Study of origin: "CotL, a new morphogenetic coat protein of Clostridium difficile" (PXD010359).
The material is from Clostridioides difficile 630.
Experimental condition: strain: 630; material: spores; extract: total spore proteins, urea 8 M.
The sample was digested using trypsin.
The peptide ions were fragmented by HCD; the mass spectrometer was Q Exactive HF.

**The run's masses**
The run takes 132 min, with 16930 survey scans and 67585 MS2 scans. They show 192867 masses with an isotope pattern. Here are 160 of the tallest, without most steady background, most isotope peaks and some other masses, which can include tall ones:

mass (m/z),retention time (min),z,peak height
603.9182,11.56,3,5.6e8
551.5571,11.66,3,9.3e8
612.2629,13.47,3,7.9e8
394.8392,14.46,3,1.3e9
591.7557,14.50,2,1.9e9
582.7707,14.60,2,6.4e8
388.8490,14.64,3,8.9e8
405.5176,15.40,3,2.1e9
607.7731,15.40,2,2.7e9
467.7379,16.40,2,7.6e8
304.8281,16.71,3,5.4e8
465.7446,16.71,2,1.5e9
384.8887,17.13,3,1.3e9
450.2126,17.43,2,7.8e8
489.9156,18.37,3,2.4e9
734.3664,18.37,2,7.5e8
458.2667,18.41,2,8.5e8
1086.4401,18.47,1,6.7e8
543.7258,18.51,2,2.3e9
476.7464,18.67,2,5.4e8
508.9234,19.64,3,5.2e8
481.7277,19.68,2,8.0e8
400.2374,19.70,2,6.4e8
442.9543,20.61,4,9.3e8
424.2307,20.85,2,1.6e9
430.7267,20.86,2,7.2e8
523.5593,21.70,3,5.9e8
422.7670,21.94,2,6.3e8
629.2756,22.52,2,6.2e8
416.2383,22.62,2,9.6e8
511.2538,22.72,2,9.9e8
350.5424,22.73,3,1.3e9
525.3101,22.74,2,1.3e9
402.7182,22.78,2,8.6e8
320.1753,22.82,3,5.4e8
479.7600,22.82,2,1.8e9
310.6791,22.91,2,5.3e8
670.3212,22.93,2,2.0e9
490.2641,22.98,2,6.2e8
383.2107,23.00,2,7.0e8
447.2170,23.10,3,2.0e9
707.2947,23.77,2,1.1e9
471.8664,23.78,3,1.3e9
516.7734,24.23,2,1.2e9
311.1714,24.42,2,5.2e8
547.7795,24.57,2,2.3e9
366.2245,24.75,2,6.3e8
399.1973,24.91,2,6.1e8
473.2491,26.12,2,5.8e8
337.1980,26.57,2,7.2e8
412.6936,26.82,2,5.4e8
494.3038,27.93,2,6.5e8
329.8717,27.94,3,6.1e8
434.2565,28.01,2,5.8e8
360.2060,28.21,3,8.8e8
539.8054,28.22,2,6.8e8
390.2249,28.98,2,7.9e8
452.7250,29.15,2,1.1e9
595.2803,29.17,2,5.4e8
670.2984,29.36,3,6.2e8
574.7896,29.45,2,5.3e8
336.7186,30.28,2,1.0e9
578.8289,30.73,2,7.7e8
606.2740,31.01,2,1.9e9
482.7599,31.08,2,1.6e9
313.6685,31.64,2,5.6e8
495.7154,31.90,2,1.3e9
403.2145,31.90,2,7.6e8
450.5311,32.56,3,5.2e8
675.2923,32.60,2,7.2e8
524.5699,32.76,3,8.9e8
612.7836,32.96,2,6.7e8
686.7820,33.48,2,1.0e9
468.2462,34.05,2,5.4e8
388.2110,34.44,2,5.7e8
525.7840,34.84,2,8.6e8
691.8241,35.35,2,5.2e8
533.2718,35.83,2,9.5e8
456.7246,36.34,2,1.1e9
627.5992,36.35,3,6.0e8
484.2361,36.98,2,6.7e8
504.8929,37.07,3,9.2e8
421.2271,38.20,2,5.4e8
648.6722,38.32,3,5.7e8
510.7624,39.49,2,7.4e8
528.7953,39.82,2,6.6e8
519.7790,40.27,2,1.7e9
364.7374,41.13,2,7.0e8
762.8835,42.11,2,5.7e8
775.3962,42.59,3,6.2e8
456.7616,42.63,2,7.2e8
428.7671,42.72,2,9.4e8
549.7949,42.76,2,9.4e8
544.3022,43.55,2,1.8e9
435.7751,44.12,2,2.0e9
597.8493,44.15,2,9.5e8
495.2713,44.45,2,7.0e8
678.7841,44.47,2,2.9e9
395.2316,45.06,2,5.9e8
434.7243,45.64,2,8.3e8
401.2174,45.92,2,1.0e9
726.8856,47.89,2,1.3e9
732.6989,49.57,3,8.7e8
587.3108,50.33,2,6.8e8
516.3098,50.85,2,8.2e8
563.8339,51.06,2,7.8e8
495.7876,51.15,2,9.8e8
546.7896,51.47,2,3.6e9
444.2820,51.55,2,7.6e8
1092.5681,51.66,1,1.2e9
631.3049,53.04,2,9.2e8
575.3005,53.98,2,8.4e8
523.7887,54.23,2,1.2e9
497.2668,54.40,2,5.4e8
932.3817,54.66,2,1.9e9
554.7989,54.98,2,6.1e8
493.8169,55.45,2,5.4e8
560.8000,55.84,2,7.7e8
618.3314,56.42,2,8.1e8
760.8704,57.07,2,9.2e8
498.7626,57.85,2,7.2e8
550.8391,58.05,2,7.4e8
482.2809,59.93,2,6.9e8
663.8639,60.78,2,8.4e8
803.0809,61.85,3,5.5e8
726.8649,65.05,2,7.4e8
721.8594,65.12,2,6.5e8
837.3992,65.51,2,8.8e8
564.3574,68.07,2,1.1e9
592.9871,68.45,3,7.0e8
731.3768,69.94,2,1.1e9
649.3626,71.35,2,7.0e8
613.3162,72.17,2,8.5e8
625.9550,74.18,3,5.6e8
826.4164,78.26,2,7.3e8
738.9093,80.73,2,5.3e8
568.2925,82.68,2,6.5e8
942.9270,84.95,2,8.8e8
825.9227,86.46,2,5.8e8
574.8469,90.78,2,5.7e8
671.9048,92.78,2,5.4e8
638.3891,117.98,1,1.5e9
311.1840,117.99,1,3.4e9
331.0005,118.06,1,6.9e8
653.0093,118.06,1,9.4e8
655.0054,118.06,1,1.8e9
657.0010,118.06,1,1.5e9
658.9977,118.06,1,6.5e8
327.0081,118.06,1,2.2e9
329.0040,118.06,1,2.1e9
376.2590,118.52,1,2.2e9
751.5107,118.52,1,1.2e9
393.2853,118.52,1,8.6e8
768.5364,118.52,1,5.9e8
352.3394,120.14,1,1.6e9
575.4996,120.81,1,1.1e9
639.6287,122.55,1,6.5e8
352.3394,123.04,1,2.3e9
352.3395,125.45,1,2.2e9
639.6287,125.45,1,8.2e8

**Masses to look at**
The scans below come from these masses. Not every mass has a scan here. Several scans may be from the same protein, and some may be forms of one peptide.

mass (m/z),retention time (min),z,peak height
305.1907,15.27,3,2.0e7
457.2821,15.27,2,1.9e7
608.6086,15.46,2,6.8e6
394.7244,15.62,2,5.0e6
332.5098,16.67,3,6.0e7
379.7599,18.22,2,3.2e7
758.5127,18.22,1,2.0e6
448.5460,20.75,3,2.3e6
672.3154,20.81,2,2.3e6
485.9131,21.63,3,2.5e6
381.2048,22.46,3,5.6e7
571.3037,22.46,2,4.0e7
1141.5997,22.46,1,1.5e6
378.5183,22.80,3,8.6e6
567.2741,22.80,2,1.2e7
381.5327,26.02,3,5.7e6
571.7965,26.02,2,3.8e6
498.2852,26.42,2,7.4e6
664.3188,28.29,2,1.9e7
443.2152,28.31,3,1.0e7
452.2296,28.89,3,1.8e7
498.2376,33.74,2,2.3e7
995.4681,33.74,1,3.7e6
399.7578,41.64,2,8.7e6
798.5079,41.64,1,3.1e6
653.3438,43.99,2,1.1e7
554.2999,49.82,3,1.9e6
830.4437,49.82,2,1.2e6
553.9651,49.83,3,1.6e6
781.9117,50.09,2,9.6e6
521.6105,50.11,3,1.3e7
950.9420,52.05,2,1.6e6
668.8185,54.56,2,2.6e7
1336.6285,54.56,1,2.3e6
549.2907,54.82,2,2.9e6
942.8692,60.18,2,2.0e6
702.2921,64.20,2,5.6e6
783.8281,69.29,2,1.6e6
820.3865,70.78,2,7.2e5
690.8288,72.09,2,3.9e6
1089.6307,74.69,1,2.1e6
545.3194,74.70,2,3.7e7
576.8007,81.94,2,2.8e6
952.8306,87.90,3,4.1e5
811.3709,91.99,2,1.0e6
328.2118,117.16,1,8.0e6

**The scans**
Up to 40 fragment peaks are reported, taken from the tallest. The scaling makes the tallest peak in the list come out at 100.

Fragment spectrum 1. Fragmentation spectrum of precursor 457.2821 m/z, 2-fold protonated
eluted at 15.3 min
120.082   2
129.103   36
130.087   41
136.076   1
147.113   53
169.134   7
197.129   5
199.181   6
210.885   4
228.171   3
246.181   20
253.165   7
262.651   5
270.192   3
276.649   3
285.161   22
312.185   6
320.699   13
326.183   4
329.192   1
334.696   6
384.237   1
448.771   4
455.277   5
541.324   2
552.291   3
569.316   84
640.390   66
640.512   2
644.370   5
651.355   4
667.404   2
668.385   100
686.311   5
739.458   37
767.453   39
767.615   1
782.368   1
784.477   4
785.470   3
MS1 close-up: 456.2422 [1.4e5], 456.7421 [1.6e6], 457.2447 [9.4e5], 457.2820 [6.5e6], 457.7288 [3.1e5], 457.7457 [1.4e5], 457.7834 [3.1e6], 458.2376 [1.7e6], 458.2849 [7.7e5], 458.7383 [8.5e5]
Match: IRNANVVK (prob. 99%)
Protein: Small ribosomal subunit protein uS8 (rpsH, Q18CH0)
Annotation:
  129.103 y1-H2O
  130.087 y1-NH3
  147.113 y1
  228.171 y2-H2O
  246.181 y2
  253.165 b2-NH3
  270.192 b2
  276.649 b5-NH3++
  285.161 b5++
  326.183 b6-NH3++
  334.696 b6++
  384.237 b3
  448.771 p-NH3++
  455.277 b4
  541.324 a5
  552.291 b5-NH3
  569.316 b5
  640.390 a6
  644.370 y6
  651.355 b6-NH3
  668.385 b6
  739.458 a7
  767.453 b7

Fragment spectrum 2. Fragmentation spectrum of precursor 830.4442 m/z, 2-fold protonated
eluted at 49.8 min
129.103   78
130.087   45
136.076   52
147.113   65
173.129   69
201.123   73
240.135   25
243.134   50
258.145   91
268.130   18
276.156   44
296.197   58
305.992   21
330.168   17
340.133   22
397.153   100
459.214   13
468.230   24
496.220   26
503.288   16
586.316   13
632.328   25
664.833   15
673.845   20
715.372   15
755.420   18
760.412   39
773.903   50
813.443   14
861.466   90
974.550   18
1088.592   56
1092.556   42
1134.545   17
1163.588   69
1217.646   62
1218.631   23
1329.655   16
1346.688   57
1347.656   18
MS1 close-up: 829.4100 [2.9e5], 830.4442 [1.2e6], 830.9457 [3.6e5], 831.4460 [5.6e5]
Match: LSIEENLTKENIEK (prob. 99%)
Protein: Iron-dependent hydrogenase (CD630_08940, Q18A86)
Annotation:
  129.103 y1-H2O
  130.087 y1-NH3
  147.113 y1
  173.129 a2
  201.123 b2
  243.134 int. IE
  258.145 y2-H2O
  276.156 y2
  296.197 b3-H2O
  330.168 int. SIE
  503.288 y4
  632.328 y5
  664.833 y11-H2O++
  673.845 y11++
  760.412 y6
  773.903 y13++
  861.466 y7
  974.550 y8
  1088.592 y9
  1217.646 y10
  1329.655 y11-NH3
  1346.688 y11

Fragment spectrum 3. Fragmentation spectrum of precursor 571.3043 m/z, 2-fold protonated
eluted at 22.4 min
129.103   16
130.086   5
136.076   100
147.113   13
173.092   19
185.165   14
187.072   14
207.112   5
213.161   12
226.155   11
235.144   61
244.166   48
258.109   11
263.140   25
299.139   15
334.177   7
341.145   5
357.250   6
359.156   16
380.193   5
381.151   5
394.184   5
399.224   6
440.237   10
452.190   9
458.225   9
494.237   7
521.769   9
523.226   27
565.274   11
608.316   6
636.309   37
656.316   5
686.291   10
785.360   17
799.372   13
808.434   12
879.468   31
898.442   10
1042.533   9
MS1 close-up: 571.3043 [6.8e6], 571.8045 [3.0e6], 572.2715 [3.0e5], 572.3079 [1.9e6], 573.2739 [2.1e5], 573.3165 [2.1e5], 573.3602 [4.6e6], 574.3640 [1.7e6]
Match: VYAANHEIPK (prob. 99%)
Protein: Small ribosomal subunit protein uS8 (rpsH, Q18CH0)
Annotation:
  129.103 y1-H2O
  130.086 y1-NH3
  136.076 imm. Y
  147.113 y1
  226.155 y2-H2O
  235.144 a2
  244.166 y2
  263.140 b2
  334.177 b3
  357.250 y3
  380.193 int. HEI
  381.151 int. NHE
  394.184 int. AANH
  440.237 y8++
  452.190 int. ANHE
  494.237 int. NHEI
  521.769 y9++
  656.316 b6
  785.360 b7
  808.434 y7
  879.468 y8
  898.442 b8
  1042.533 y9

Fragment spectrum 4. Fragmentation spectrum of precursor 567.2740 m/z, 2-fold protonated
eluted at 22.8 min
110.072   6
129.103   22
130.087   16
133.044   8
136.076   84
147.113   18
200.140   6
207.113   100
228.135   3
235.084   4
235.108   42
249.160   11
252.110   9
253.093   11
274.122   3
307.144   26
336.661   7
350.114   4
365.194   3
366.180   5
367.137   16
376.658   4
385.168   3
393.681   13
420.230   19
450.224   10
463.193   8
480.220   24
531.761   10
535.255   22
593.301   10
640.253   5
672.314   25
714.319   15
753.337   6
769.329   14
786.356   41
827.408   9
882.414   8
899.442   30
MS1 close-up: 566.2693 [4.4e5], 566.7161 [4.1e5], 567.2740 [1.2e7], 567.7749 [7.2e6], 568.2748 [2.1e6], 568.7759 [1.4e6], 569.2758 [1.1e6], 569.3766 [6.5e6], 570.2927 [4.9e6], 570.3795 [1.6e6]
Match: AYINHDLC(+57.02)K (prob. 99%)
Protein: Iron-dependent hydrogenase (CD630_08940, Q18A86)
Annotation:
  110.072 imm. H
  129.103 y1-H2O
  130.087 y1-NH3
  133.044 imm. C(cam)
  136.076 imm. Y
  147.113 y1
  200.140 int. IN-CO
  207.113 a2
  228.135 int. IN
  235.108 b2
  252.110 int. NH
  253.093 int. HD
  274.122 int. LC(+57.02)
  307.144 y2
  336.661 y5++
  365.194 int. INH
  366.180 int. HDL
  367.137 int. NHD
  385.168 y6-NH3++
  393.681 y6++
  420.230 y3
  450.224 y7++
  480.220 int. INHD
  531.761 y8++
  535.255 y4
  672.314 y5
  714.319 b6
  769.329 y6-NH3
  786.356 y6
  827.408 b7
  882.414 y7-NH3
  899.442 y7

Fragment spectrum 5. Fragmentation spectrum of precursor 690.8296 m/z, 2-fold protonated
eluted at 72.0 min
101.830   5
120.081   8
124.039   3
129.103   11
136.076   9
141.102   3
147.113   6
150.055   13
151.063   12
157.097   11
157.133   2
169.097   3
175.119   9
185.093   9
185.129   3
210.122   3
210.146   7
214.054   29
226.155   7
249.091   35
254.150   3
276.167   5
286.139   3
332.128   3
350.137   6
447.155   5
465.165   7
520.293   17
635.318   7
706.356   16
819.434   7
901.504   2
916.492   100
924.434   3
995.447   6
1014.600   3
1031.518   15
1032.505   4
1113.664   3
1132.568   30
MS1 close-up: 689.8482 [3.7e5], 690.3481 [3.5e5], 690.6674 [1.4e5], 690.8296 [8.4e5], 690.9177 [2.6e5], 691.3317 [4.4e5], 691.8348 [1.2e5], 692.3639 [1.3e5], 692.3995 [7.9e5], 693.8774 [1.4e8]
Match: TM(+15.99)TDPIADMLTR (prob. 99%)
Protein: Small ribosomal subunit protein uS8 (rpsH, Q18CH0)
Annotation:
  157.133 int. IA-CO
  175.119 y1
  185.093 b2-CH4SO
  185.129 int. IA
  249.091 b2
  276.167 y2
  286.139 b3-CH4SO
  332.128 b3-H2O
  350.137 b3
  447.155 b4-H2O
  465.165 b4
  520.293 y4
  635.318 y5
  706.356 y6
  819.434 y7
  916.492 y8
  1031.518 y9
  1132.568 y10

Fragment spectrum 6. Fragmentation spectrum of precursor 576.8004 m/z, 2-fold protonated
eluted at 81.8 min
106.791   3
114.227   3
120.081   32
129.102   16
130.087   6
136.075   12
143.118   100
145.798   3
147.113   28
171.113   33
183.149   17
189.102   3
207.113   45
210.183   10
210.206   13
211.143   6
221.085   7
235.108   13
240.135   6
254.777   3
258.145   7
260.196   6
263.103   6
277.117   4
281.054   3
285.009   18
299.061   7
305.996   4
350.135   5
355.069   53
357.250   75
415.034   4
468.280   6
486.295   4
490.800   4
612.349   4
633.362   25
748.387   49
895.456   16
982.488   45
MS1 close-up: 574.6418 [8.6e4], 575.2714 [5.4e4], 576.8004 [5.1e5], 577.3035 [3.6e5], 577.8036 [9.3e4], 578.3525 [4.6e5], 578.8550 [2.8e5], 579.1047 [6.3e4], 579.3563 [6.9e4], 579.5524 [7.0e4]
Match: GLSFDFEPIK (prob. 99%)
Protein: Iron-dependent hydrogenase (CD630_08940, Q18A86)
Annotation:
  120.081 imm. F
  129.102 y1-H2O
  130.087 y1-NH3
  143.118 a2
  147.113 y1
  171.113 b2
  183.149 int. PI-CO
  207.113 int. SF-CO
  211.143 int. PI
  235.108 int. SF
  240.135 b3-H2O
  258.145 b3
  260.196 y2
  263.103 int. FD
  277.117 int. FE
  350.135 int. SFD
  357.250 y3
  468.280 y4-H2O
  486.295 y4
  633.362 y5
  748.387 y6
  895.456 y7
  982.488 y8

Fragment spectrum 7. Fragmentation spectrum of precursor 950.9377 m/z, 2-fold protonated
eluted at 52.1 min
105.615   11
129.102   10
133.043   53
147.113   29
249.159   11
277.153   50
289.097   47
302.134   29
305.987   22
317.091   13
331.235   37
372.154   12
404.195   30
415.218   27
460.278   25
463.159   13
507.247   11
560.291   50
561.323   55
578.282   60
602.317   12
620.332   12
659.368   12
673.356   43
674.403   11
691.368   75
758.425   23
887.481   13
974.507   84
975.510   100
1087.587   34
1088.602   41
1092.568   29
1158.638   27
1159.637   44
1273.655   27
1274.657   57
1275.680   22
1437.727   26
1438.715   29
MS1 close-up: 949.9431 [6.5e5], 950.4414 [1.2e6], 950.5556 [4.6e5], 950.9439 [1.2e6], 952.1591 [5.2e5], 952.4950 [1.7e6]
Match: SSC(+57.02)QYDAISEVVRPC(+57.02)K at M+2 (prob. 90%)
Protein: Iron-dependent hydrogenase (CD630_08940, Q18A86)
Annotation:
  129.102 y1-H2O
  133.043 imm. C(cam)
  147.113 y1
  317.091 b3-H2O
  404.195 y3
  415.218 int. SEVV
  463.159 b4
  560.291 y4
  659.368 y5
  758.425 y6
  887.481 y7
  974.507 y8
  975.510 y8 iso1
  1087.587 y9
  1158.638 y10
  1159.637 y10 iso1
  1273.655 y11
  1274.657 y11 iso1

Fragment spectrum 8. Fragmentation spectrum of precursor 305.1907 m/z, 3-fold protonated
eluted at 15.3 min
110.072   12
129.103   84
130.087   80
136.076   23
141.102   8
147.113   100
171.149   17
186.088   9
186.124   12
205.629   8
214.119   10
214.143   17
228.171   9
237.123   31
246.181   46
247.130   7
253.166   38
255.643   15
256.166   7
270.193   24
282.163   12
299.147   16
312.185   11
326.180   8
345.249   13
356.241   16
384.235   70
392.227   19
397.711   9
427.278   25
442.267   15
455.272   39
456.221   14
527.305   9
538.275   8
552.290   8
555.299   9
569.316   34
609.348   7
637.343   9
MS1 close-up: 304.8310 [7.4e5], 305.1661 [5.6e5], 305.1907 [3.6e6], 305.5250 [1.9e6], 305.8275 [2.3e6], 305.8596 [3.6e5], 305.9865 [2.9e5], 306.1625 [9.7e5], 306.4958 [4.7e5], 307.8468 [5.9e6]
The same neutral mass as scan 1, in a different charge state and at about the same time. The peaks in common include that scan's b2, b3, b4, b5, y1 and y2.
Match: IRNANVVK (prob. 99%)
Protein: Small ribosomal subunit protein uS8 (rpsH, Q18CH0)
Annotation:
  129.103 y1-H2O
  130.087 y1-NH3
  147.113 y1
  186.088 int. NA
  186.124 int. NV-CO
  214.119 int. NV
  228.171 y2-H2O
  246.181 y2
  253.166 b2-NH3
  270.193 b2
  326.180 b6-NH3++
  345.249 y3
  356.241 a3
  384.235 b3
  392.227 y7-NH3++
  427.278 a4
  442.267 y4-NH3
  455.272 b4
  552.290 b5-NH3
  569.316 b5

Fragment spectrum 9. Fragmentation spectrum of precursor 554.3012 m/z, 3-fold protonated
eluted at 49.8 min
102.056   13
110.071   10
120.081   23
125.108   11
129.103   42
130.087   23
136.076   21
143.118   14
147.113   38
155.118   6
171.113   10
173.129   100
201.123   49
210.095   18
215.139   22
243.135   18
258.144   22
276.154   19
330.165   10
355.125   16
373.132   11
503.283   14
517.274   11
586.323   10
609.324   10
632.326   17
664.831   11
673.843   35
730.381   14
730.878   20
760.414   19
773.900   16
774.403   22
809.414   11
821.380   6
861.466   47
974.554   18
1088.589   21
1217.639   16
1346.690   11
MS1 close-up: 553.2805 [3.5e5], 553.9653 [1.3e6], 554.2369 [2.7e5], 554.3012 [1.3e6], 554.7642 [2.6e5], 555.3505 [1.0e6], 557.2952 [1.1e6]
Match: LSIEENLTKENIEK at M+1 (prob. 99%)
Protein: Iron-dependent hydrogenase (CD630_08940, Q18A86)
Annotation:
  102.056 imm. E
  129.103 y1-H2O
  130.087 y1-NH3
  147.113 y1
  173.129 a2
  201.123 b2
  215.139 int. LT
  243.135 int. IE
  258.144 y2-H2O
  276.154 y2
  330.165 int. SIE
  355.125 int. EEN-H2O
  373.132 int. EEN
  503.283 y4
  609.324 y10++
  632.326 y5
  664.831 y11-H2O++
  673.843 y11++
  730.381 y12++
  730.878 y12++ iso1
  760.414 y6
  773.900 y13++
  774.403 y13++ iso1
  861.466 y7
  974.554 y8
  1088.589 y9
  1217.639 y10
  1346.690 y11

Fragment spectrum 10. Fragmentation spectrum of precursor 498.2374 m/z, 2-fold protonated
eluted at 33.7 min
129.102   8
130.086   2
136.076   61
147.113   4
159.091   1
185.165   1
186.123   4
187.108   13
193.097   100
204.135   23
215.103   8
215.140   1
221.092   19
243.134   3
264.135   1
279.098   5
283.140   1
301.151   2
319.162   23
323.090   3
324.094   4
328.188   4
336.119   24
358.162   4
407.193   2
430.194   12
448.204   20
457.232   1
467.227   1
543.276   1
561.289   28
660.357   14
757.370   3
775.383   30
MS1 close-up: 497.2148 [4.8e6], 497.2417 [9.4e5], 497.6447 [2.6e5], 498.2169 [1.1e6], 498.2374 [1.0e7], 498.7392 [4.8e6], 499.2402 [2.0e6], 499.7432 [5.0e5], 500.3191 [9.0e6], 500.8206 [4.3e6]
Match: GYDVIEDGK (prob. 99%)
Protein: Small ribosomal subunit protein uS8 (rpsH, Q18CH0)
Annotation:
  129.102 y1-H2O
  130.086 y1-NH3
  136.076 imm. Y
  147.113 y1
  186.123 y2-H2O
  187.108 y2-NH3
  193.097 a2
  204.135 y2
  215.103 int. DV
  215.140 int. IE-CO
  221.092 b2
  243.134 int. IE
  279.098 int. YD
  301.151 y3-H2O
  319.162 y3
  328.188 int. DVI
  336.119 b3
  358.162 int. IED
  430.194 y4-H2O
  448.204 y4
  457.232 int. DVIE
  543.276 y5-H2O
  561.289 y5
  660.357 y6
  757.370 y7-H2O
  775.383 y7

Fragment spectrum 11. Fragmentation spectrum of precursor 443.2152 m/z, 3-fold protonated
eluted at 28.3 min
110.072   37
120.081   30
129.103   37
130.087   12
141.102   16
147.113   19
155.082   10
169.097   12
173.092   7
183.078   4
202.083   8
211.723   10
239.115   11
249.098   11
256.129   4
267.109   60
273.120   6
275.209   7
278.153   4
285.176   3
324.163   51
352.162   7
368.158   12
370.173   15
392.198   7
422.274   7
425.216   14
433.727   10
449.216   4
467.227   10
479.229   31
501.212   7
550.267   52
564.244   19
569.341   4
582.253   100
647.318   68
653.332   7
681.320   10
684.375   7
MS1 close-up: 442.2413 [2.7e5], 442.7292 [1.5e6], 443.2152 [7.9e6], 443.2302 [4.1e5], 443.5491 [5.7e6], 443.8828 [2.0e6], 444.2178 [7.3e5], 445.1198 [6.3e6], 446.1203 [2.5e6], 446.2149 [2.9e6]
Match: HETVDVPASNMK (prob. 99%)
Protein: Small ribosomal subunit protein uS8 (rpsH, Q18CH0)
Annotation:
  110.072 imm. H
  129.103 y1-H2O
  130.087 y1-NH3
  141.102 int. PA-CO
  147.113 y1
  169.097 int. PA
  202.083 int. SN
  239.115 a2
  249.098 b2-H2O
  256.129 int. PAS
  267.109 b2
  273.120 int. ASN
  278.153 y2
  324.163 y6++
  368.158 b3
  370.173 int. PASN
  392.198 y3
  425.216 b8++
  449.216 b4-H2O
  467.227 b4
  479.229 y4
  501.212 int. PASNM
  550.267 y5
  564.244 b5-H2O
  582.253 b5
  647.318 y6
  681.320 b6

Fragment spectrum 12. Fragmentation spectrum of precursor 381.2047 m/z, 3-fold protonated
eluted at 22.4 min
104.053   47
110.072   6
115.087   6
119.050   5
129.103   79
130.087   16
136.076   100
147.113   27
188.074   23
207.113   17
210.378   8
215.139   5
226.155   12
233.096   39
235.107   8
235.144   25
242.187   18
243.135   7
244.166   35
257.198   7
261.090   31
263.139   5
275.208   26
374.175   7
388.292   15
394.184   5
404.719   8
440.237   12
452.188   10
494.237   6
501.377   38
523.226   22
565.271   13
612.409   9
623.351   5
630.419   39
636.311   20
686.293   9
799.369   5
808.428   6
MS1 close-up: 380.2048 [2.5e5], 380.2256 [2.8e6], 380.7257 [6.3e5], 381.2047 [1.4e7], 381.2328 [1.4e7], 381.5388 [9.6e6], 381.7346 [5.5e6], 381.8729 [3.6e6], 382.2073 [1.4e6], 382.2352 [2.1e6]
The same neutral mass as scan 3, in a different charge state and at about the same time. Recurring here: scan 3's b2, y1, y2, y7 and y8++.
Match: VYAANHEIPK (prob. 99%)
Protein: Small ribosomal subunit protein uS8 (rpsH, Q18CH0)
Annotation:
  110.072 imm. H
  129.103 y1-H2O
  130.087 y1-NH3
  136.076 imm. Y
  147.113 y1
  226.155 y2-H2O
  235.144 a2
  244.166 y2
  263.139 b2
  394.184 int. AANH
  404.719 y7++
  440.237 y8++
  452.188 int. ANHE
  494.237 int. NHEI
  623.351 y5
  808.428 y7

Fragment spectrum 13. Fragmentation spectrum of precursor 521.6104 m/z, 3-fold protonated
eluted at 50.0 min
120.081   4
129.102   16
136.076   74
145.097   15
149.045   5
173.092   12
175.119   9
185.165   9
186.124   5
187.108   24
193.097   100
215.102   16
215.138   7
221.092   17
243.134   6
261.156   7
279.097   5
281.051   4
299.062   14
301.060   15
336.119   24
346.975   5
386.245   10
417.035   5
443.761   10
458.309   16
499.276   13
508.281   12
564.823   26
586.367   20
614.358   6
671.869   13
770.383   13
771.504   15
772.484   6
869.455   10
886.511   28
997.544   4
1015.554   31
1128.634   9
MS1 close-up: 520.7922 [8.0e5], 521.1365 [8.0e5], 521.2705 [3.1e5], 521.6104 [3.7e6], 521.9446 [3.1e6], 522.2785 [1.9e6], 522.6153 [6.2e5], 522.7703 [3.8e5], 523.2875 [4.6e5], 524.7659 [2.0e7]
Against scan 10, this peptide measures about 567.35 Da heavier. The peaks in common include scan 10's b2 and b3. Moved by the same mass: that scan's y3 to 886.511 (y8 here), y4 to 1015.554 (y9 here), y5 to 1128.634 (y10 here).
Match: GYDVIEDGKQGIIR (prob. 99%)
Protein: Small ribosomal subunit protein uS8 (rpsH, Q18CH0)
Annotation:
  136.076 imm. Y
  175.119 y1
  186.124 int. GK
  187.108 int. DV-CO
  193.097 a2
  215.102 int. DV
  215.138 int. IE-CO
  221.092 b2
  243.134 int. IE
  279.097 int. YD
  336.119 b3
  386.245 y7++
  443.761 y8++
  458.309 y4
  499.276 y9-H2O++
  508.281 y9++
  564.823 y10++
  586.367 y5
  614.358 y11++
  671.869 y12++
  886.511 y8
  997.544 y9-H2O
  1015.554 y9
  1128.634 y10

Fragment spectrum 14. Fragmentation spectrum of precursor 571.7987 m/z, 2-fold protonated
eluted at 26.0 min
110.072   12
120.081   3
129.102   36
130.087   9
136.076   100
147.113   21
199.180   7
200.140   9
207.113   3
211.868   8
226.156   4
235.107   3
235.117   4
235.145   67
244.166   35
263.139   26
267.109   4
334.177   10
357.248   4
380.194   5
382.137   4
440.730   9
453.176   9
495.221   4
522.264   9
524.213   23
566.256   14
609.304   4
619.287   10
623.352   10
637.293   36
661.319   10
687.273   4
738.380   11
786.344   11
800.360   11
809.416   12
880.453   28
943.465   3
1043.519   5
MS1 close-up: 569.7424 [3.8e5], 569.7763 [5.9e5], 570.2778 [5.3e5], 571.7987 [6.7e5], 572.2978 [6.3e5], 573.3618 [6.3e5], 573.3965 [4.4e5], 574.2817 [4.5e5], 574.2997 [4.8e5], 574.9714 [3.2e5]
Against scan 3, the neutral mass is about 0.99 Da heavier. Shared peaks include that scan's b2, b3, y1, y2 and y3. Shifted by that mass, divided by the ion's charge: scan 3's b7 to 786.344, y7 to 809.416, y8 to 880.453, y8++ to 440.730, y9 to 1043.519.
Match: VYAAN(+0.98)HEIPK (prob. 99%)
Protein: Small ribosomal subunit protein uS8 (rpsH, Q18CH0)
Annotation:
  110.072 imm. H
  129.102 y1-H2O
  130.087 y1-NH3
  136.076 imm. Y
  147.113 y1
  207.113 int. YA-CO
  226.156 y2-H2O
  235.107 int. YA
  235.145 a2
  244.166 y2
  263.139 b2
  267.109 int. HE
  334.177 b3
  357.248 y3
  380.194 int. HEI
  382.137 int. N(+0.98)HE
  440.730 y8++
  453.176 int. AN(+0.98)HE
  495.221 int. N(+0.98)HEI
  522.264 y9++
  623.352 y5
  738.380 y6
  786.344 b7
  809.416 y7
  880.453 y8
  1043.519 y9

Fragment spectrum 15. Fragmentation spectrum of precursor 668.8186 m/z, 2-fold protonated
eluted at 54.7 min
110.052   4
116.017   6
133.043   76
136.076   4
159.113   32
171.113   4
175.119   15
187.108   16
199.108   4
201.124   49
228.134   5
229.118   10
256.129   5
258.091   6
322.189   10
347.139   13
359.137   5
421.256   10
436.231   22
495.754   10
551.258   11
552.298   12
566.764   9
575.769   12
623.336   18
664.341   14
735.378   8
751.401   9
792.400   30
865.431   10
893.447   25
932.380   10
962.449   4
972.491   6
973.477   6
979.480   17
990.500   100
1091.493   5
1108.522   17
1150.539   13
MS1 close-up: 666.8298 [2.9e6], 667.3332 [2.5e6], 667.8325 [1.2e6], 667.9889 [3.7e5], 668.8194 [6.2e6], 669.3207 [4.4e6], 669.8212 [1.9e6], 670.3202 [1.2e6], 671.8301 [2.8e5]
Match: SVC(+57.02)PTGALDFNR (prob. 99%)
Protein: Iron-dependent hydrogenase (CD630_08940, Q18A86)
Annotation:
  133.043 imm. C(cam)
  159.113 a2
  171.113 int. PT-CO
  175.119 y1
  187.108 b2
  199.108 int. PT
  201.124 int. LD-CO
  229.118 int. LD
  256.129 int. PTG
  258.091 int. C(+57.02)P
  347.139 b3
  359.137 int. C(+57.02)PT
  436.231 y3
  495.754 y9++
  551.258 y4
  566.764 y10-H2O++
  575.769 y10++
  664.341 y5
  735.378 y6
  792.400 y7
  893.447 y8
  972.491 y9-H2O
  973.477 y9-NH3
  990.500 y9
  1150.539 y10

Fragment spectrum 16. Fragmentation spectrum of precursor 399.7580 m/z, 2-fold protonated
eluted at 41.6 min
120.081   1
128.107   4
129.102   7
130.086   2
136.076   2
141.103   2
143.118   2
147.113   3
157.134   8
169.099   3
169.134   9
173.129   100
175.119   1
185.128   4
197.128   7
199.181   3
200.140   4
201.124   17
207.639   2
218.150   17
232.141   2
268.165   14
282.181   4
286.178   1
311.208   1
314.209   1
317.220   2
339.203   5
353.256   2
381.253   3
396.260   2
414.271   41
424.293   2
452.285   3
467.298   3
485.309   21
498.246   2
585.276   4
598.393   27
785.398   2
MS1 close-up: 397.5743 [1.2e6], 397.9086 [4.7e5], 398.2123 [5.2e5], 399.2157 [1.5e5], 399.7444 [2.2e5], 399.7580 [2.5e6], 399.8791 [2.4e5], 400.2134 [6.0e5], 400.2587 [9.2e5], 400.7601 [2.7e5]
Match: SLIAPVAK (prob. 99%)
Protein: Iron-dependent hydrogenase (CD630_08940, Q18A86)
Annotation:
  129.102 y1-H2O
  130.086 y1-NH3
  141.103 int. AP-CO
  147.113 y1
  157.134 int. IA-CO
  169.099 int. AP
  169.134 int. PV-CO
  173.129 a2
  185.128 int. IA
  197.128 int. PV
  200.140 y2-H2O
  201.124 b2
  207.639 y4++
  218.150 y2
  268.165 int. APV
  282.181 int. IAP
  314.209 b3
  317.220 y3
  339.203 int. APVA
  381.253 int. IAPV
  396.260 y4-H2O
  414.271 y4
  485.309 y5
  598.393 y6

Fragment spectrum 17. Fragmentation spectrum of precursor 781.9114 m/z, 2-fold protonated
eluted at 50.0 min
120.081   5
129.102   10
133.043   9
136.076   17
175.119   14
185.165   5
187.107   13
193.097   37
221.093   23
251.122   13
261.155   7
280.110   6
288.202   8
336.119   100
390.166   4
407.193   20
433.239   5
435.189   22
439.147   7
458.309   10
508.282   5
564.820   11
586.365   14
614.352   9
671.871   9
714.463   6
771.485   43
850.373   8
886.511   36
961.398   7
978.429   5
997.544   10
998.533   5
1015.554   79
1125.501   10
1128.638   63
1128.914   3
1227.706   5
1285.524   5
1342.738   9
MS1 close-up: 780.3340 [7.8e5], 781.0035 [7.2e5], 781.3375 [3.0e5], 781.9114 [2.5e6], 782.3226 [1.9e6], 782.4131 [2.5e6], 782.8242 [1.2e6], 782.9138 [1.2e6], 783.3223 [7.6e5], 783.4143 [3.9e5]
The same neutral mass as scan 13, at another charge and at about the same time. Recurring here: that scan's y5, y8, y9, y9++, y10, y10++, y11++ and y12++.
Match: GYDVIEDGKQGIIR (prob. 99%)
Protein: Small ribosomal subunit protein uS8 (rpsH, Q18CH0)
Annotation:
  136.076 imm. Y
  175.119 y1
  193.097 a2
  221.093 b2
  288.202 y2
  336.119 b3
  407.193 a4
  435.189 b4
  458.309 y4
  508.282 y9++
  564.820 y10++
  586.365 y5
  614.352 y11++
  671.871 y12++
  714.463 y6
  771.485 y7
  886.511 y8
  997.544 y9-H2O
  998.533 y9-NH3
  1015.554 y9
  1128.638 y10
  1227.706 y11
  1342.738 y12
Probably co-isolated: MFC(+57.02)FQC(+57.02)EQTAGGK, 2+, precursor 782.32. Ions: y3 261.155, y5 433.239, b3 439.147, y8 850.373, y9 978.429, y10 1125.501, y11 1285.524

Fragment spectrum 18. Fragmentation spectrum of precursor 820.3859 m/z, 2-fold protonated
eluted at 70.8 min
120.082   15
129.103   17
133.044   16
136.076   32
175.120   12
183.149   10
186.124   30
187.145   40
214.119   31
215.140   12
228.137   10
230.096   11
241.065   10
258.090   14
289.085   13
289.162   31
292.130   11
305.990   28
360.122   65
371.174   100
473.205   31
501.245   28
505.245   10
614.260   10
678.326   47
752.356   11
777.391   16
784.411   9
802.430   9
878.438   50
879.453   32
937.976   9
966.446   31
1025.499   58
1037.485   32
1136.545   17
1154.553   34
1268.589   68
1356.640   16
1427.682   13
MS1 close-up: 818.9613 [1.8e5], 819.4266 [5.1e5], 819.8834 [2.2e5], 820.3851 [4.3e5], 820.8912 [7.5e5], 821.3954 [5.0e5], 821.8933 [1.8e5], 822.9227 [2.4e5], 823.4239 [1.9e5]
Match: C(+57.02)PINEFTVTELC(+57.02)R at M+1 (prob. 99%)
Protein: Iron-dependent hydrogenase (CD630_08940, Q18A86)
Annotation:
  120.082 imm. F
  133.044 a1
  175.120 y1
  230.096 a2
  258.090 b2
  371.174 b3
  614.260 b5
  678.326 y5
  777.391 y6
  878.438 y7
  1025.499 y8
  1136.545 y9-H2O
  1154.553 y9
  1268.589 y10

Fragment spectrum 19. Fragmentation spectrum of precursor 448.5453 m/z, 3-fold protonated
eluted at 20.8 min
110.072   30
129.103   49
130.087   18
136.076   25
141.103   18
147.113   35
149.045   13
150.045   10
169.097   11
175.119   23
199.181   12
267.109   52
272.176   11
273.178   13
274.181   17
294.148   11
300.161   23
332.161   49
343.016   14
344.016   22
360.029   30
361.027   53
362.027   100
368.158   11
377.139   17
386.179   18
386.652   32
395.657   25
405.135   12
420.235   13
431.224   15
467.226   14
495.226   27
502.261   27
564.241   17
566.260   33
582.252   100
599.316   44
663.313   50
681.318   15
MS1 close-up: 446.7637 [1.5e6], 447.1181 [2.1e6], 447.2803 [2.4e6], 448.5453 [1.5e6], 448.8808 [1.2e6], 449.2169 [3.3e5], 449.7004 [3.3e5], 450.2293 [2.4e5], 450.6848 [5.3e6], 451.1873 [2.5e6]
Relative to scan 11, the neutral mass is about 15.99 Da heavier. Shared peaks include that scan's b2, b3, b4, b5, b6 and y1. Shifted by that mass, divided by the ion's charge: scan 11's y2 to 294.148, y4 to 495.226, y5 to 566.260, y6 to 663.313, y6++ to 332.161.
Match: HETVDVPASNM(+15.99)K (prob. 99%)
Protein: Small ribosomal subunit protein uS8 (rpsH, Q18CH0)
Annotation:
  110.072 imm. H
  129.103 y1-H2O
  130.087 y1-NH3
  141.103 int. PA-CO
  147.113 y1
  169.097 int. PA
  267.109 b2
  294.148 y2
  300.161 y6-CH4SO++
  332.161 y6++
  368.158 b3
  431.224 y4-CH4SO
  467.226 b4
  495.226 y4
  502.261 y5-CH4SO
  564.241 b5-H2O
  566.260 y5
  582.252 b5
  599.316 y6-CH4SO
  663.313 y6
  681.318 b6

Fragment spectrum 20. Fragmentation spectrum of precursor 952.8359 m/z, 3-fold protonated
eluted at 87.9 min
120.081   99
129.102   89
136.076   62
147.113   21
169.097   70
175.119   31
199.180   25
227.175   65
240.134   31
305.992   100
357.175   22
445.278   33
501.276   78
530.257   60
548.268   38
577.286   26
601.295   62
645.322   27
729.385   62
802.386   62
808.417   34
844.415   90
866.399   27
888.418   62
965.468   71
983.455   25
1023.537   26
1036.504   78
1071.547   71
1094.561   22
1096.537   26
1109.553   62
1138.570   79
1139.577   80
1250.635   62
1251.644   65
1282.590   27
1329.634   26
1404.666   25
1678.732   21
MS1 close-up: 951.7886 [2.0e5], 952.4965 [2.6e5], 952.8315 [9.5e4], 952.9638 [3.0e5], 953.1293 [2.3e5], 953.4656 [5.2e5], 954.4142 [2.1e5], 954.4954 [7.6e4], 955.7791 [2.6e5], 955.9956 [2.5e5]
Match: KENM(+15.99)YAIVAPAITGQIDSNITYGQLK at M+2 (prob. 90%)
Protein: Iron-dependent hydrogenase (CD630_08940, Q18A86)
Annotation:
  129.102 y1-H2O
  136.076 imm. Y
  147.113 y1
  240.134 b2-H2O
  357.175 int. QID
  445.278 y4
  866.399 b7
  965.468 b8
  1023.537 y9
  1036.504 b9
  1138.570 y10
  1139.577 y10 iso1
  1251.644 y11

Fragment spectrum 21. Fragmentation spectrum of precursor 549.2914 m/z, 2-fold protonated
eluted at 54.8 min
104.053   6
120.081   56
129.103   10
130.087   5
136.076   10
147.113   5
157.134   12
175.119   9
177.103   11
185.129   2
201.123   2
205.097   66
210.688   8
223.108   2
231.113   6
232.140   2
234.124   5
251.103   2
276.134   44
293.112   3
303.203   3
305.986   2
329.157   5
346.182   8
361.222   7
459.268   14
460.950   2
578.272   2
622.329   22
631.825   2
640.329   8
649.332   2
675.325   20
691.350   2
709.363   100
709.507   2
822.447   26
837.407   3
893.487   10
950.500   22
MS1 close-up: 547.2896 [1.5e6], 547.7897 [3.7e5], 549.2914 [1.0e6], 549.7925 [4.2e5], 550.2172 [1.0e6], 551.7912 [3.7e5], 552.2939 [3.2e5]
Match: FGAISYINGR (prob. 99%)
Protein: Iron-dependent hydrogenase (CD630_08940, Q18A86)
Annotation:
  120.081 imm. F
  136.076 imm. Y
  157.134 int. AI-CO
  175.119 y1
  177.103 a2
  185.129 int. AI
  201.123 int. IS
  205.097 b2
  223.108 int. SY-CO
  232.140 y2
  251.103 int. SY
  276.134 b3
  329.157 y3-NH3
  346.182 y3
  459.268 y4
  622.329 y5
  691.350 y6-H2O
  709.363 y6
  822.447 y7
  893.487 y8
  950.500 y9

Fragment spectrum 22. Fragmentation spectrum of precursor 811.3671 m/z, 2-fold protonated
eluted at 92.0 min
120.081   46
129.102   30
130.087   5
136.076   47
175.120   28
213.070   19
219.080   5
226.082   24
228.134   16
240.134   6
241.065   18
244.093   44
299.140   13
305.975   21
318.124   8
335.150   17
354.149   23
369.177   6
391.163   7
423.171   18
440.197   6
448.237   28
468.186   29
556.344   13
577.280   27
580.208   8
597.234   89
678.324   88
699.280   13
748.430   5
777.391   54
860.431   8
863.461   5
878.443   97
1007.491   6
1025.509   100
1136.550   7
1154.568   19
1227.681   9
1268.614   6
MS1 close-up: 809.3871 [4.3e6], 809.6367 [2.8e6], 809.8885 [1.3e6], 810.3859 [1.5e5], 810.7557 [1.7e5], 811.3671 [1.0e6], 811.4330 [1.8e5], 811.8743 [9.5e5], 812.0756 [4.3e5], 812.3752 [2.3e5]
Match: C(+39.99)PINEFTVTELC(+57.02)R (prob. 75%)
Protein: Iron-dependent hydrogenase (CD630_08940, Q18A86), if the peptide is right
Annotation:
  120.081 imm. F
  175.120 y1
  213.070 a2
  226.082 int. NE-H2O
  228.134 int. IN
  241.065 b2
  244.093 int. NE
  318.124 y2-NH3
  335.150 y2
  354.149 b3
  391.163 int. NEF
  440.197 a4
  448.237 y3
  468.186 b4
  577.280 y4
  580.208 b5-NH3
  597.234 b5
  678.324 y5
  777.391 y6
  860.431 y7-H2O
  878.443 y7
  1007.491 y8-H2O
  1025.509 y8
  1136.550 y9-H2O
  1154.568 y9

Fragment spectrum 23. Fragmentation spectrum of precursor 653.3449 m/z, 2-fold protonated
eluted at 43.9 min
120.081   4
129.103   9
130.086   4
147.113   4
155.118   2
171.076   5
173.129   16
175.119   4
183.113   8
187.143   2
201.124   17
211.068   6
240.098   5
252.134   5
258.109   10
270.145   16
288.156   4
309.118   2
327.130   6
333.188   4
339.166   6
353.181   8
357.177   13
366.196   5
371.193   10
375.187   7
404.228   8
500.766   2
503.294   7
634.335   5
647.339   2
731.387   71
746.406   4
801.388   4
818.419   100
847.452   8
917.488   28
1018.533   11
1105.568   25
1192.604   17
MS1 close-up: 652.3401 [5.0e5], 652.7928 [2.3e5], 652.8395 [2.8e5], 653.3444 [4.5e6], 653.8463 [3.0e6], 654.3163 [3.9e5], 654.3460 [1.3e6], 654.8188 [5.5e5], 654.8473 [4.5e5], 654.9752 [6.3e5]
Match: ISSTVSPMVATGR (prob. 99%)
Protein: Iron-dependent hydrogenase (CD630_08940, Q18A86)
Annotation:
  173.129 a2
  175.119 y1
  183.113 b2-H2O
  201.124 b2
  270.145 b3-H2O
  288.156 b3
  333.188 y3
  366.196 y7++
  371.193 b4-H2O
  375.187 int. SSTV
  404.228 y4
  500.766 y10-H2O++
  503.294 y5
  634.335 y6
  731.387 y7
  801.388 y8-NH3
  818.419 y8
  917.488 y9
  1018.533 y10
  1105.568 y11
  1192.604 y12

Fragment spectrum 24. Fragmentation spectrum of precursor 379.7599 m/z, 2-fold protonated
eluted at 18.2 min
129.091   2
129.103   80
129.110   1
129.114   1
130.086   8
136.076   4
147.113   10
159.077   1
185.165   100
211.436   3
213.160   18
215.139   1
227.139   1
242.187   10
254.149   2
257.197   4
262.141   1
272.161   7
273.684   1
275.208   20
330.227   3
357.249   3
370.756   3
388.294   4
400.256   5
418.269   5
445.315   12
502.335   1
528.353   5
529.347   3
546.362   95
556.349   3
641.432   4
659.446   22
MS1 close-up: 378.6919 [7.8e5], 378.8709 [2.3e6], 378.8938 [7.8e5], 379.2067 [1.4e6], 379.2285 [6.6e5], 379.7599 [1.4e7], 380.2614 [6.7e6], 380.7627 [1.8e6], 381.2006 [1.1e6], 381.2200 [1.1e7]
Match: VITGLKK (prob. 98%)
Protein: Small ribosomal subunit protein uS8 (rpsH, Q18CH0)
Annotation:
  129.103 y1-H2O
  130.086 y1-NH3
  147.113 y1
  159.077 int. TG
  185.165 a2
  213.160 b2
  215.139 int. IT
  242.187 int. LK
  254.149 int. ITG-H2O
  257.197 y2-H2O
  272.161 int. ITG
  273.684 y5++
  275.208 y2
  330.227 y6++
  370.756 p-H2O++
  388.294 y3
  400.256 int. TGLK
  445.315 y4
  528.353 y5-H2O
  546.362 y5
  641.432 y6-H2O
  659.446 y6

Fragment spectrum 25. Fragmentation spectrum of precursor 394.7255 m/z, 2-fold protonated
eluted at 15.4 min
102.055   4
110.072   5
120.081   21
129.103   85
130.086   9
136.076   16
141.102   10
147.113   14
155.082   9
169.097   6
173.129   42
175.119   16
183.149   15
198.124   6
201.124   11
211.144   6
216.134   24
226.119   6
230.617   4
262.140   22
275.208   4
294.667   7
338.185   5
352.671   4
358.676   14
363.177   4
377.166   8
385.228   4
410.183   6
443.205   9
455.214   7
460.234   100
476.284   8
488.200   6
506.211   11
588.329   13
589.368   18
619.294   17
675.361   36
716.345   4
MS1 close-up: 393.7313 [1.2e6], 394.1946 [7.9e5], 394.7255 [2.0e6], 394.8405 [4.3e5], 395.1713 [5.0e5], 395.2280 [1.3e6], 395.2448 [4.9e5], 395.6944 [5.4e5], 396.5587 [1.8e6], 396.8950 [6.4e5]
Match: ISKPGMR (prob. 99%)
Protein: Small ribosomal subunit protein uS8 (rpsH, Q18CH0)
Annotation:
  173.129 a2
  175.119 y1
  201.124 b2
  294.667 y5++
  338.185 y6++
  363.177 y3
  443.205 y4-NH3
  460.234 y4
  588.329 y5
  675.361 y6
Probably co-isolated: APIEDDK, 2+, precursor 394.19. Ions: y1 147.113, b2 169.097, y2 262.140, y3 377.166, y4 506.211, y5 619.294, y6 716.345

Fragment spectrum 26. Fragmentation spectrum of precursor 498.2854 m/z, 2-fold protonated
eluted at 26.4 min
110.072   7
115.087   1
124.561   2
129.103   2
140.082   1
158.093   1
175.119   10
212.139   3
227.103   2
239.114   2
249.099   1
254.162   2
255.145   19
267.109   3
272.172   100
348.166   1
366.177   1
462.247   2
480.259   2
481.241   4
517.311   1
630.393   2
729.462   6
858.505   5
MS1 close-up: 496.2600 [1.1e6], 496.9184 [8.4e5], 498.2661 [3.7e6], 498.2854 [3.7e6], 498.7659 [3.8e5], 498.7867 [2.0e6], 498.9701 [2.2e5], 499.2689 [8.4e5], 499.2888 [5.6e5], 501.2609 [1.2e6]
Match: HEVLTAVAR (prob. 99%)
Protein: Iron-dependent hydrogenase (CD630_08940, Q18A86)
Annotation:
  110.072 imm. H
  158.093 y1-NH3
  175.119 y1
  239.114 a2
  249.099 b2-H2O
  267.109 b2
  348.166 b3-H2O
  366.177 b3
  517.311 y5
  630.393 y6
  729.462 y7
  858.505 y8

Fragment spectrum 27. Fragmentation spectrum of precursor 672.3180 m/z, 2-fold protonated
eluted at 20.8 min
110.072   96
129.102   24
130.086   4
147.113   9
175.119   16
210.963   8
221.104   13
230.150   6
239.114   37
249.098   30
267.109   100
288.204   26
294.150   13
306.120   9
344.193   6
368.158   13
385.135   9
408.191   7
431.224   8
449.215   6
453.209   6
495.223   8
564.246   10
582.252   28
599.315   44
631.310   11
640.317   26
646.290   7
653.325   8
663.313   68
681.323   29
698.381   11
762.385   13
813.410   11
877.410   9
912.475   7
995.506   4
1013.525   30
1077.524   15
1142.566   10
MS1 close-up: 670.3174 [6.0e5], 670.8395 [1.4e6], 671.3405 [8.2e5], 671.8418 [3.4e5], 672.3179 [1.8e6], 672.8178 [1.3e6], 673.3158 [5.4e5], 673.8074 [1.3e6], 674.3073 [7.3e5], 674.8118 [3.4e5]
The same neutral mass as scan 19, at another charge and at about the same time. Recurring here: scan 19's b2, b3, b5, b6, y1, y2, y4 and y6.
Match: HETVDVPASNM(+15.99)K (prob. 99%)
Protein: Small ribosomal subunit protein uS8 (rpsH, Q18CH0)
Annotation:
  110.072 imm. H
  129.102 y1-H2O
  130.086 y1-NH3
  147.113 y1
  230.150 y2-CH4SO
  239.114 a2
  249.098 b2-H2O
  267.109 b2
  294.150 y2
  344.193 y3-CH4SO
  368.158 b3
  408.191 y3
  431.224 y4-CH4SO
  449.215 b4-H2O
  495.223 y4
  564.246 b5-H2O
  582.252 b5
  599.315 y6-CH4SO
  640.317 p-CH4SO++
  646.290 y6-NH3
  653.325 a6
  663.313 y6
  681.323 b6
  698.381 y7-CH4SO
  762.385 y7
  813.410 y8-CH4SO
  877.410 y8
  912.475 y9-CH4SO
  1013.525 y10-CH4SO
  1077.524 y10
  1142.566 y11-CH4SO

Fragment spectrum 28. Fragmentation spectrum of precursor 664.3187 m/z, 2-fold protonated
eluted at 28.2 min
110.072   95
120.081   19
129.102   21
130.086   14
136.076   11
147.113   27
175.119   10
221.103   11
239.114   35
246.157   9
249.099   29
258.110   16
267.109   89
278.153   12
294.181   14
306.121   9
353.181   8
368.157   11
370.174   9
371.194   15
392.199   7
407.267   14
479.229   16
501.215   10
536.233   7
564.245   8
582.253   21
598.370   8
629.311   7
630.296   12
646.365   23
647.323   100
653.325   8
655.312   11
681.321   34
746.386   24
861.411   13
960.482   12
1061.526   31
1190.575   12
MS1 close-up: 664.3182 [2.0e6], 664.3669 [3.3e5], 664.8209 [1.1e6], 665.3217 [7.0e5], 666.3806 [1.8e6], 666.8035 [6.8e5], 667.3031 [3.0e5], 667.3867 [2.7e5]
The same neutral mass as scan 11, in a different charge state and at about the same time. Shared peaks include scan 11's b3, b5, b6, y1, y2, y3, y4 and y6.
Match: HETVDVPASNMK (prob. 99%)
Protein: Small ribosomal subunit protein uS8 (rpsH, Q18CH0)
Annotation:
  110.072 imm. H
  129.102 y1-H2O
  130.086 y1-NH3
  147.113 y1
  239.114 a2
  249.099 b2-H2O
  267.109 b2
  278.153 y2
  368.157 b3
  370.174 int. PASN
  392.199 y3
  479.229 y4
  501.215 int. PASNM
  564.245 b5-H2O
  582.253 b5
  629.311 y6-H2O
  630.296 y6-NH3
  647.323 y6
  653.325 a6
  655.312 p-H2O++
  681.321 b6
  746.386 y7
  861.411 y8
  960.482 y9
  1061.526 y10
  1190.575 y11

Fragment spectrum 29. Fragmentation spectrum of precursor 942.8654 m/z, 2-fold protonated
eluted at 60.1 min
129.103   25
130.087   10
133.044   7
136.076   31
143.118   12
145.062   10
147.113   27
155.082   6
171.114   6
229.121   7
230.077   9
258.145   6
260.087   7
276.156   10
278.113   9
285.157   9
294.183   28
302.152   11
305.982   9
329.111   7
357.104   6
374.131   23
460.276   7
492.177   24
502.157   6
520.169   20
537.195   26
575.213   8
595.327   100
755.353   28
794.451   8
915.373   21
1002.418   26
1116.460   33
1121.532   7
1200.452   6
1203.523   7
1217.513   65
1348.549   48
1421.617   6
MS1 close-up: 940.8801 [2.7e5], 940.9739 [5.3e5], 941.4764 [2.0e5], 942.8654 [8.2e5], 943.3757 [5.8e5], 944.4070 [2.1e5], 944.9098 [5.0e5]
Match: SGDNYMTNSC(+57.02)C(+57.02)PGFFK (prob. 90%)
Protein: Iron-dependent hydrogenase (CD630_08940, Q18A86)
Annotation:
  129.103 y1-H2O
  130.087 y1-NH3
  133.044 imm. C(cam)
  136.076 imm. Y
  145.062 b2
  147.113 y1
  155.082 int. PG
  230.077 int. DN
  260.087 b3
  278.113 int. NY
  294.183 y2
  302.152 int. PGF
  357.104 b4-NH3
  374.131 b4
  520.169 b5-NH3
  537.195 b5
  595.327 y5
  755.353 y6
  915.373 y7
  1002.418 y8
  1116.460 y9
  1217.513 y10
  1348.549 y11

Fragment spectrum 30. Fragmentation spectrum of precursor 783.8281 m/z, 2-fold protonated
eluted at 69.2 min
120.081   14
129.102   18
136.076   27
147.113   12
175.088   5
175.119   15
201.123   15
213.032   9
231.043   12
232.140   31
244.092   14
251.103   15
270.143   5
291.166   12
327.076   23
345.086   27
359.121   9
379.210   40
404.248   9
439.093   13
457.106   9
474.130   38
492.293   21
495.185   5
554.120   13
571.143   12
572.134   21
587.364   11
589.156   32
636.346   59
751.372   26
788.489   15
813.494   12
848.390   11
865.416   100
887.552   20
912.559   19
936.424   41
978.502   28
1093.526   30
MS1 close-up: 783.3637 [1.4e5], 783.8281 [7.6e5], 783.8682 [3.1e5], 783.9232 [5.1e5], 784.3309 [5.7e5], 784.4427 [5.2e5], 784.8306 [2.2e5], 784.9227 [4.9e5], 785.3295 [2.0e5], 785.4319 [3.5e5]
Match: C(+39.99)SNEDINDGSIFGR (prob. 75%)
Protein: Iron-dependent hydrogenase (CD630_08940, Q18A86), if the peptide is right
Annotation:
  120.081 imm. F
  175.119 y1
  201.123 int. SI
  213.032 b2-H2O
  231.043 b2
  232.140 y2
  244.092 int. NE
  327.076 b3-H2O
  345.086 b3
  359.121 int. NED
  379.210 y3
  457.106 b4-NH3
  474.130 b4
  492.293 y4
  571.143 b5-H2O
  572.134 b5-NH3
  589.156 b5
  636.346 y6
  751.372 y7
  848.390 y8-NH3
  865.416 y8
  978.502 y9
  1093.526 y10

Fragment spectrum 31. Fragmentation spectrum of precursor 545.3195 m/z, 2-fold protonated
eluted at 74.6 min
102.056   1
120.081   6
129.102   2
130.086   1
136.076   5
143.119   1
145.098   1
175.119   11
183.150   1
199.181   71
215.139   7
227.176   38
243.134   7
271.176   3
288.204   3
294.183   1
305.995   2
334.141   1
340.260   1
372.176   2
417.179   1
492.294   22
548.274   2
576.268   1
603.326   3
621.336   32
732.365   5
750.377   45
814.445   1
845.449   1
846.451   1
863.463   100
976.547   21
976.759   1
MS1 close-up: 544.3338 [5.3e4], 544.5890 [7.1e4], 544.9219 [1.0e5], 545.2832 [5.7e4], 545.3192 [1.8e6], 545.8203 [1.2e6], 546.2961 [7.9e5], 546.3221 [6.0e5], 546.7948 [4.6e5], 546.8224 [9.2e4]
Match: ILLEEGFIR (prob. 99%)
Protein: Small ribosomal subunit protein uS8 (rpsH, Q18CH0)
Annotation:
  102.056 imm. E
  120.081 imm. F
  175.119 y1
  199.181 a2
  215.139 int. LE-CO
  227.176 b2
  243.134 int. LE
  271.176 y2-NH3
  288.204 y2
  334.141 int. EGF
  340.260 b3
  372.176 int. LEE
  492.294 y4
  603.326 y5-H2O
  621.336 y5
  732.365 y6-H2O
  750.377 y6
  845.449 y7-H2O
  846.451 y7-H2O iso1
  863.463 y7
  976.547 y8

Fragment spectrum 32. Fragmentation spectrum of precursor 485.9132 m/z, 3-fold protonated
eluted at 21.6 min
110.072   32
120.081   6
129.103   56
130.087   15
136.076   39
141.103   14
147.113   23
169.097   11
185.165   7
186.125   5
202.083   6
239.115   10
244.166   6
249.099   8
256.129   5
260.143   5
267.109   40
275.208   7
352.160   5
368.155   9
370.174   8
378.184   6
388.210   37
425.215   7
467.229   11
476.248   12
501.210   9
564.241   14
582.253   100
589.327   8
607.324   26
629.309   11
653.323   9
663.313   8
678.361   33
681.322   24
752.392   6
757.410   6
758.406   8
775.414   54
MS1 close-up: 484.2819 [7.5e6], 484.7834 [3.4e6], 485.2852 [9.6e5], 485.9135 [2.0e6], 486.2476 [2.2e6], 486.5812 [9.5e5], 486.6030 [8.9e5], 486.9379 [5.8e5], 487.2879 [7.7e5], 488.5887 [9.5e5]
Relative to scan 11, this peptide measures about 128.09 Da heavier. Shared peaks include scan 11's b2, b3, b4, b5, b6 and y1. Moved by the same mass, divided by the ion's charge: that scan's y4 to 607.324 (y5 here), y5 to 678.361 (y6 here), y6 to 775.414 (y7 here), y6++ to 388.210 (y7++ here).
Match: HETVDVPASNMKK (prob. 99%)
Protein: Small ribosomal subunit protein uS8 (rpsH, Q18CH0)
Annotation:
  110.072 imm. H
  129.103 y1-H2O
  130.087 y1-NH3
  141.103 int. PA-CO
  147.113 y1
  169.097 int. PA
  202.083 int. SN
  239.115 a2
  249.099 b2-H2O
  256.129 int. PAS
  260.143 int. MK
  267.109 b2
  275.208 y2
  368.155 b3
  370.174 int. PASN
  388.210 y7++
  467.229 b4
  501.210 int. PASNM
  564.241 b5-H2O
  582.253 b5
  607.324 y5
  629.309 int. PASNMK
  653.323 a6
  663.313 b6-H2O
  678.361 y6
  681.322 b6
  757.410 y7-H2O
  775.414 y7

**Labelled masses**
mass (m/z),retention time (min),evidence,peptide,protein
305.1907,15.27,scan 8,IRNANVVK,rpsH
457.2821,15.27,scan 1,IRNANVVK,rpsH
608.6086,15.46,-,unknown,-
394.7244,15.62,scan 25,ISKPGMR,rpsH
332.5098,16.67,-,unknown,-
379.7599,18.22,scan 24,VITGLKK,rpsH
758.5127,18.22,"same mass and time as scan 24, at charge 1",VITGLKK,rpsH
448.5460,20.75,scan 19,HETVDVPASNM(+15.99)K,rpsH
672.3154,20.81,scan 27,HETVDVPASNM(+15.99)K,rpsH
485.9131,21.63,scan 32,HETVDVPASNMKK,rpsH
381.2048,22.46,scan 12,VYAANHEIPK,rpsH
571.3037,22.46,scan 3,VYAANHEIPK,rpsH
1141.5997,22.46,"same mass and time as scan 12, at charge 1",VYAANHEIPK,rpsH
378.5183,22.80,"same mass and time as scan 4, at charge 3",AYINHDLC(+57.02)K,Iron-dependent hydrogenase (Q18A86)
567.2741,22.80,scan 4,AYINHDLC(+57.02)K,Iron-dependent hydrogenase (Q18A86)
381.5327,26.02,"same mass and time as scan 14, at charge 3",VYAAN(+0.98)HEIPK,rpsH
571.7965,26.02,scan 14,VYAAN(+0.98)HEIPK,rpsH
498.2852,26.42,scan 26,HEVLTAVAR,Iron-dependent hydrogenase (Q18A86)
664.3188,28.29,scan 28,HETVDVPASNMK,rpsH
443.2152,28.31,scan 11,HETVDVPASNMK,rpsH
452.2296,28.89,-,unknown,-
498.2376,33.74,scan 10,GYDVIEDGK,rpsH
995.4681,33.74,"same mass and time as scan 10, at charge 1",GYDVIEDGK,rpsH
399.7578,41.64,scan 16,SLIAPVAK,Iron-dependent hydrogenase (Q18A86)
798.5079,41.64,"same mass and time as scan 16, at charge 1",SLIAPVAK,Iron-dependent hydrogenase (Q18A86)
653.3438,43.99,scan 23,ISSTVSPMVATGR,Iron-dependent hydrogenase (Q18A86)
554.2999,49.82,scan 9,LSIEENLTKENIEK at M+1,Iron-dependent hydrogenase (Q18A86)
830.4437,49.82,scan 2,LSIEENLTKENIEK,Iron-dependent hydrogenase (Q18A86)
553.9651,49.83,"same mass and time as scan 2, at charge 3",LSIEENLTKENIEK,Iron-dependent hydrogenase (Q18A86)
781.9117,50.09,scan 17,GYDVIEDGKQGIIR,rpsH
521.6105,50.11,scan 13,GYDVIEDGKQGIIR,rpsH
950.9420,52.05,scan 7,SSC(+57.02)QYDAISEVVRPC(+57.02)K at M+2,Iron-dependent hydrogenase (Q18A86)
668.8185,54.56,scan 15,SVC(+57.02)PTGALDFNR,Iron-dependent hydrogenase (Q18A86)
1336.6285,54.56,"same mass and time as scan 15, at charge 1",SVC(+57.02)PTGALDFNR,Iron-dependent hydrogenase (Q18A86)
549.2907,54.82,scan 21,FGAISYINGR,Iron-dependent hydrogenase (Q18A86)
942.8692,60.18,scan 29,SGDNYMTNSC(+57.02)C(+57.02)PGFFK,Iron-dependent hydrogenase (Q18A86)
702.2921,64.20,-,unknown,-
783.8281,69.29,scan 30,C(+39.99)SNEDINDGSIFGR (uncertain),"Iron-dependent hydrogenase (Q18A86), if the peptide is right"
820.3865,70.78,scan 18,C(+57.02)PINEFTVTELC(+57.02)R at M+1,Iron-dependent hydrogenase (Q18A86)
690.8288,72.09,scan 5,TM(+15.99)TDPIADMLTR,rpsH
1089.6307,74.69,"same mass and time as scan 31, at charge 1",ILLEEGFIR,rpsH
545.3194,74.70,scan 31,ILLEEGFIR,rpsH
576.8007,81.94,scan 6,GLSFDFEPIK,Iron-dependent hydrogenase (Q18A86)
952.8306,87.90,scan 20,KENM(+15.99)YAIVAPAITGQIDSNITYGQLK at M+2,Iron-dependent hydrogenase (Q18A86)
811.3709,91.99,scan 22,C(+39.99)PINEFTVTELC(+57.02)R (uncertain),"Iron-dependent hydrogenase (Q18A86), if the peptide is right"
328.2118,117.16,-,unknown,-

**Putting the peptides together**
- Scans 1, 3, 5, 8, 10, 11, 12, 13, 14, 17, 19, 24, 25, 27, 28, 31 and 32: 10 peptides of Small ribosomal subunit protein uS8 (rpsH, Q18CH0). These scans cover residues 2-34, 39-61 and 73-96 of its 132 residues.
- Scans 2, 4, 6, 7, 9, 15, 16, 18, 20, 21, 23, 26 and 29: 12 peptides of Iron-dependent hydrogenase (CD630_08940, Q18A86). These scans cover residues 13-35, 102-114, 127-145, 152-179, 210-217, 222-247, 282-297, 310-322 and 411-420 of its 498 residues. Scans 22 and 30 may belong here too.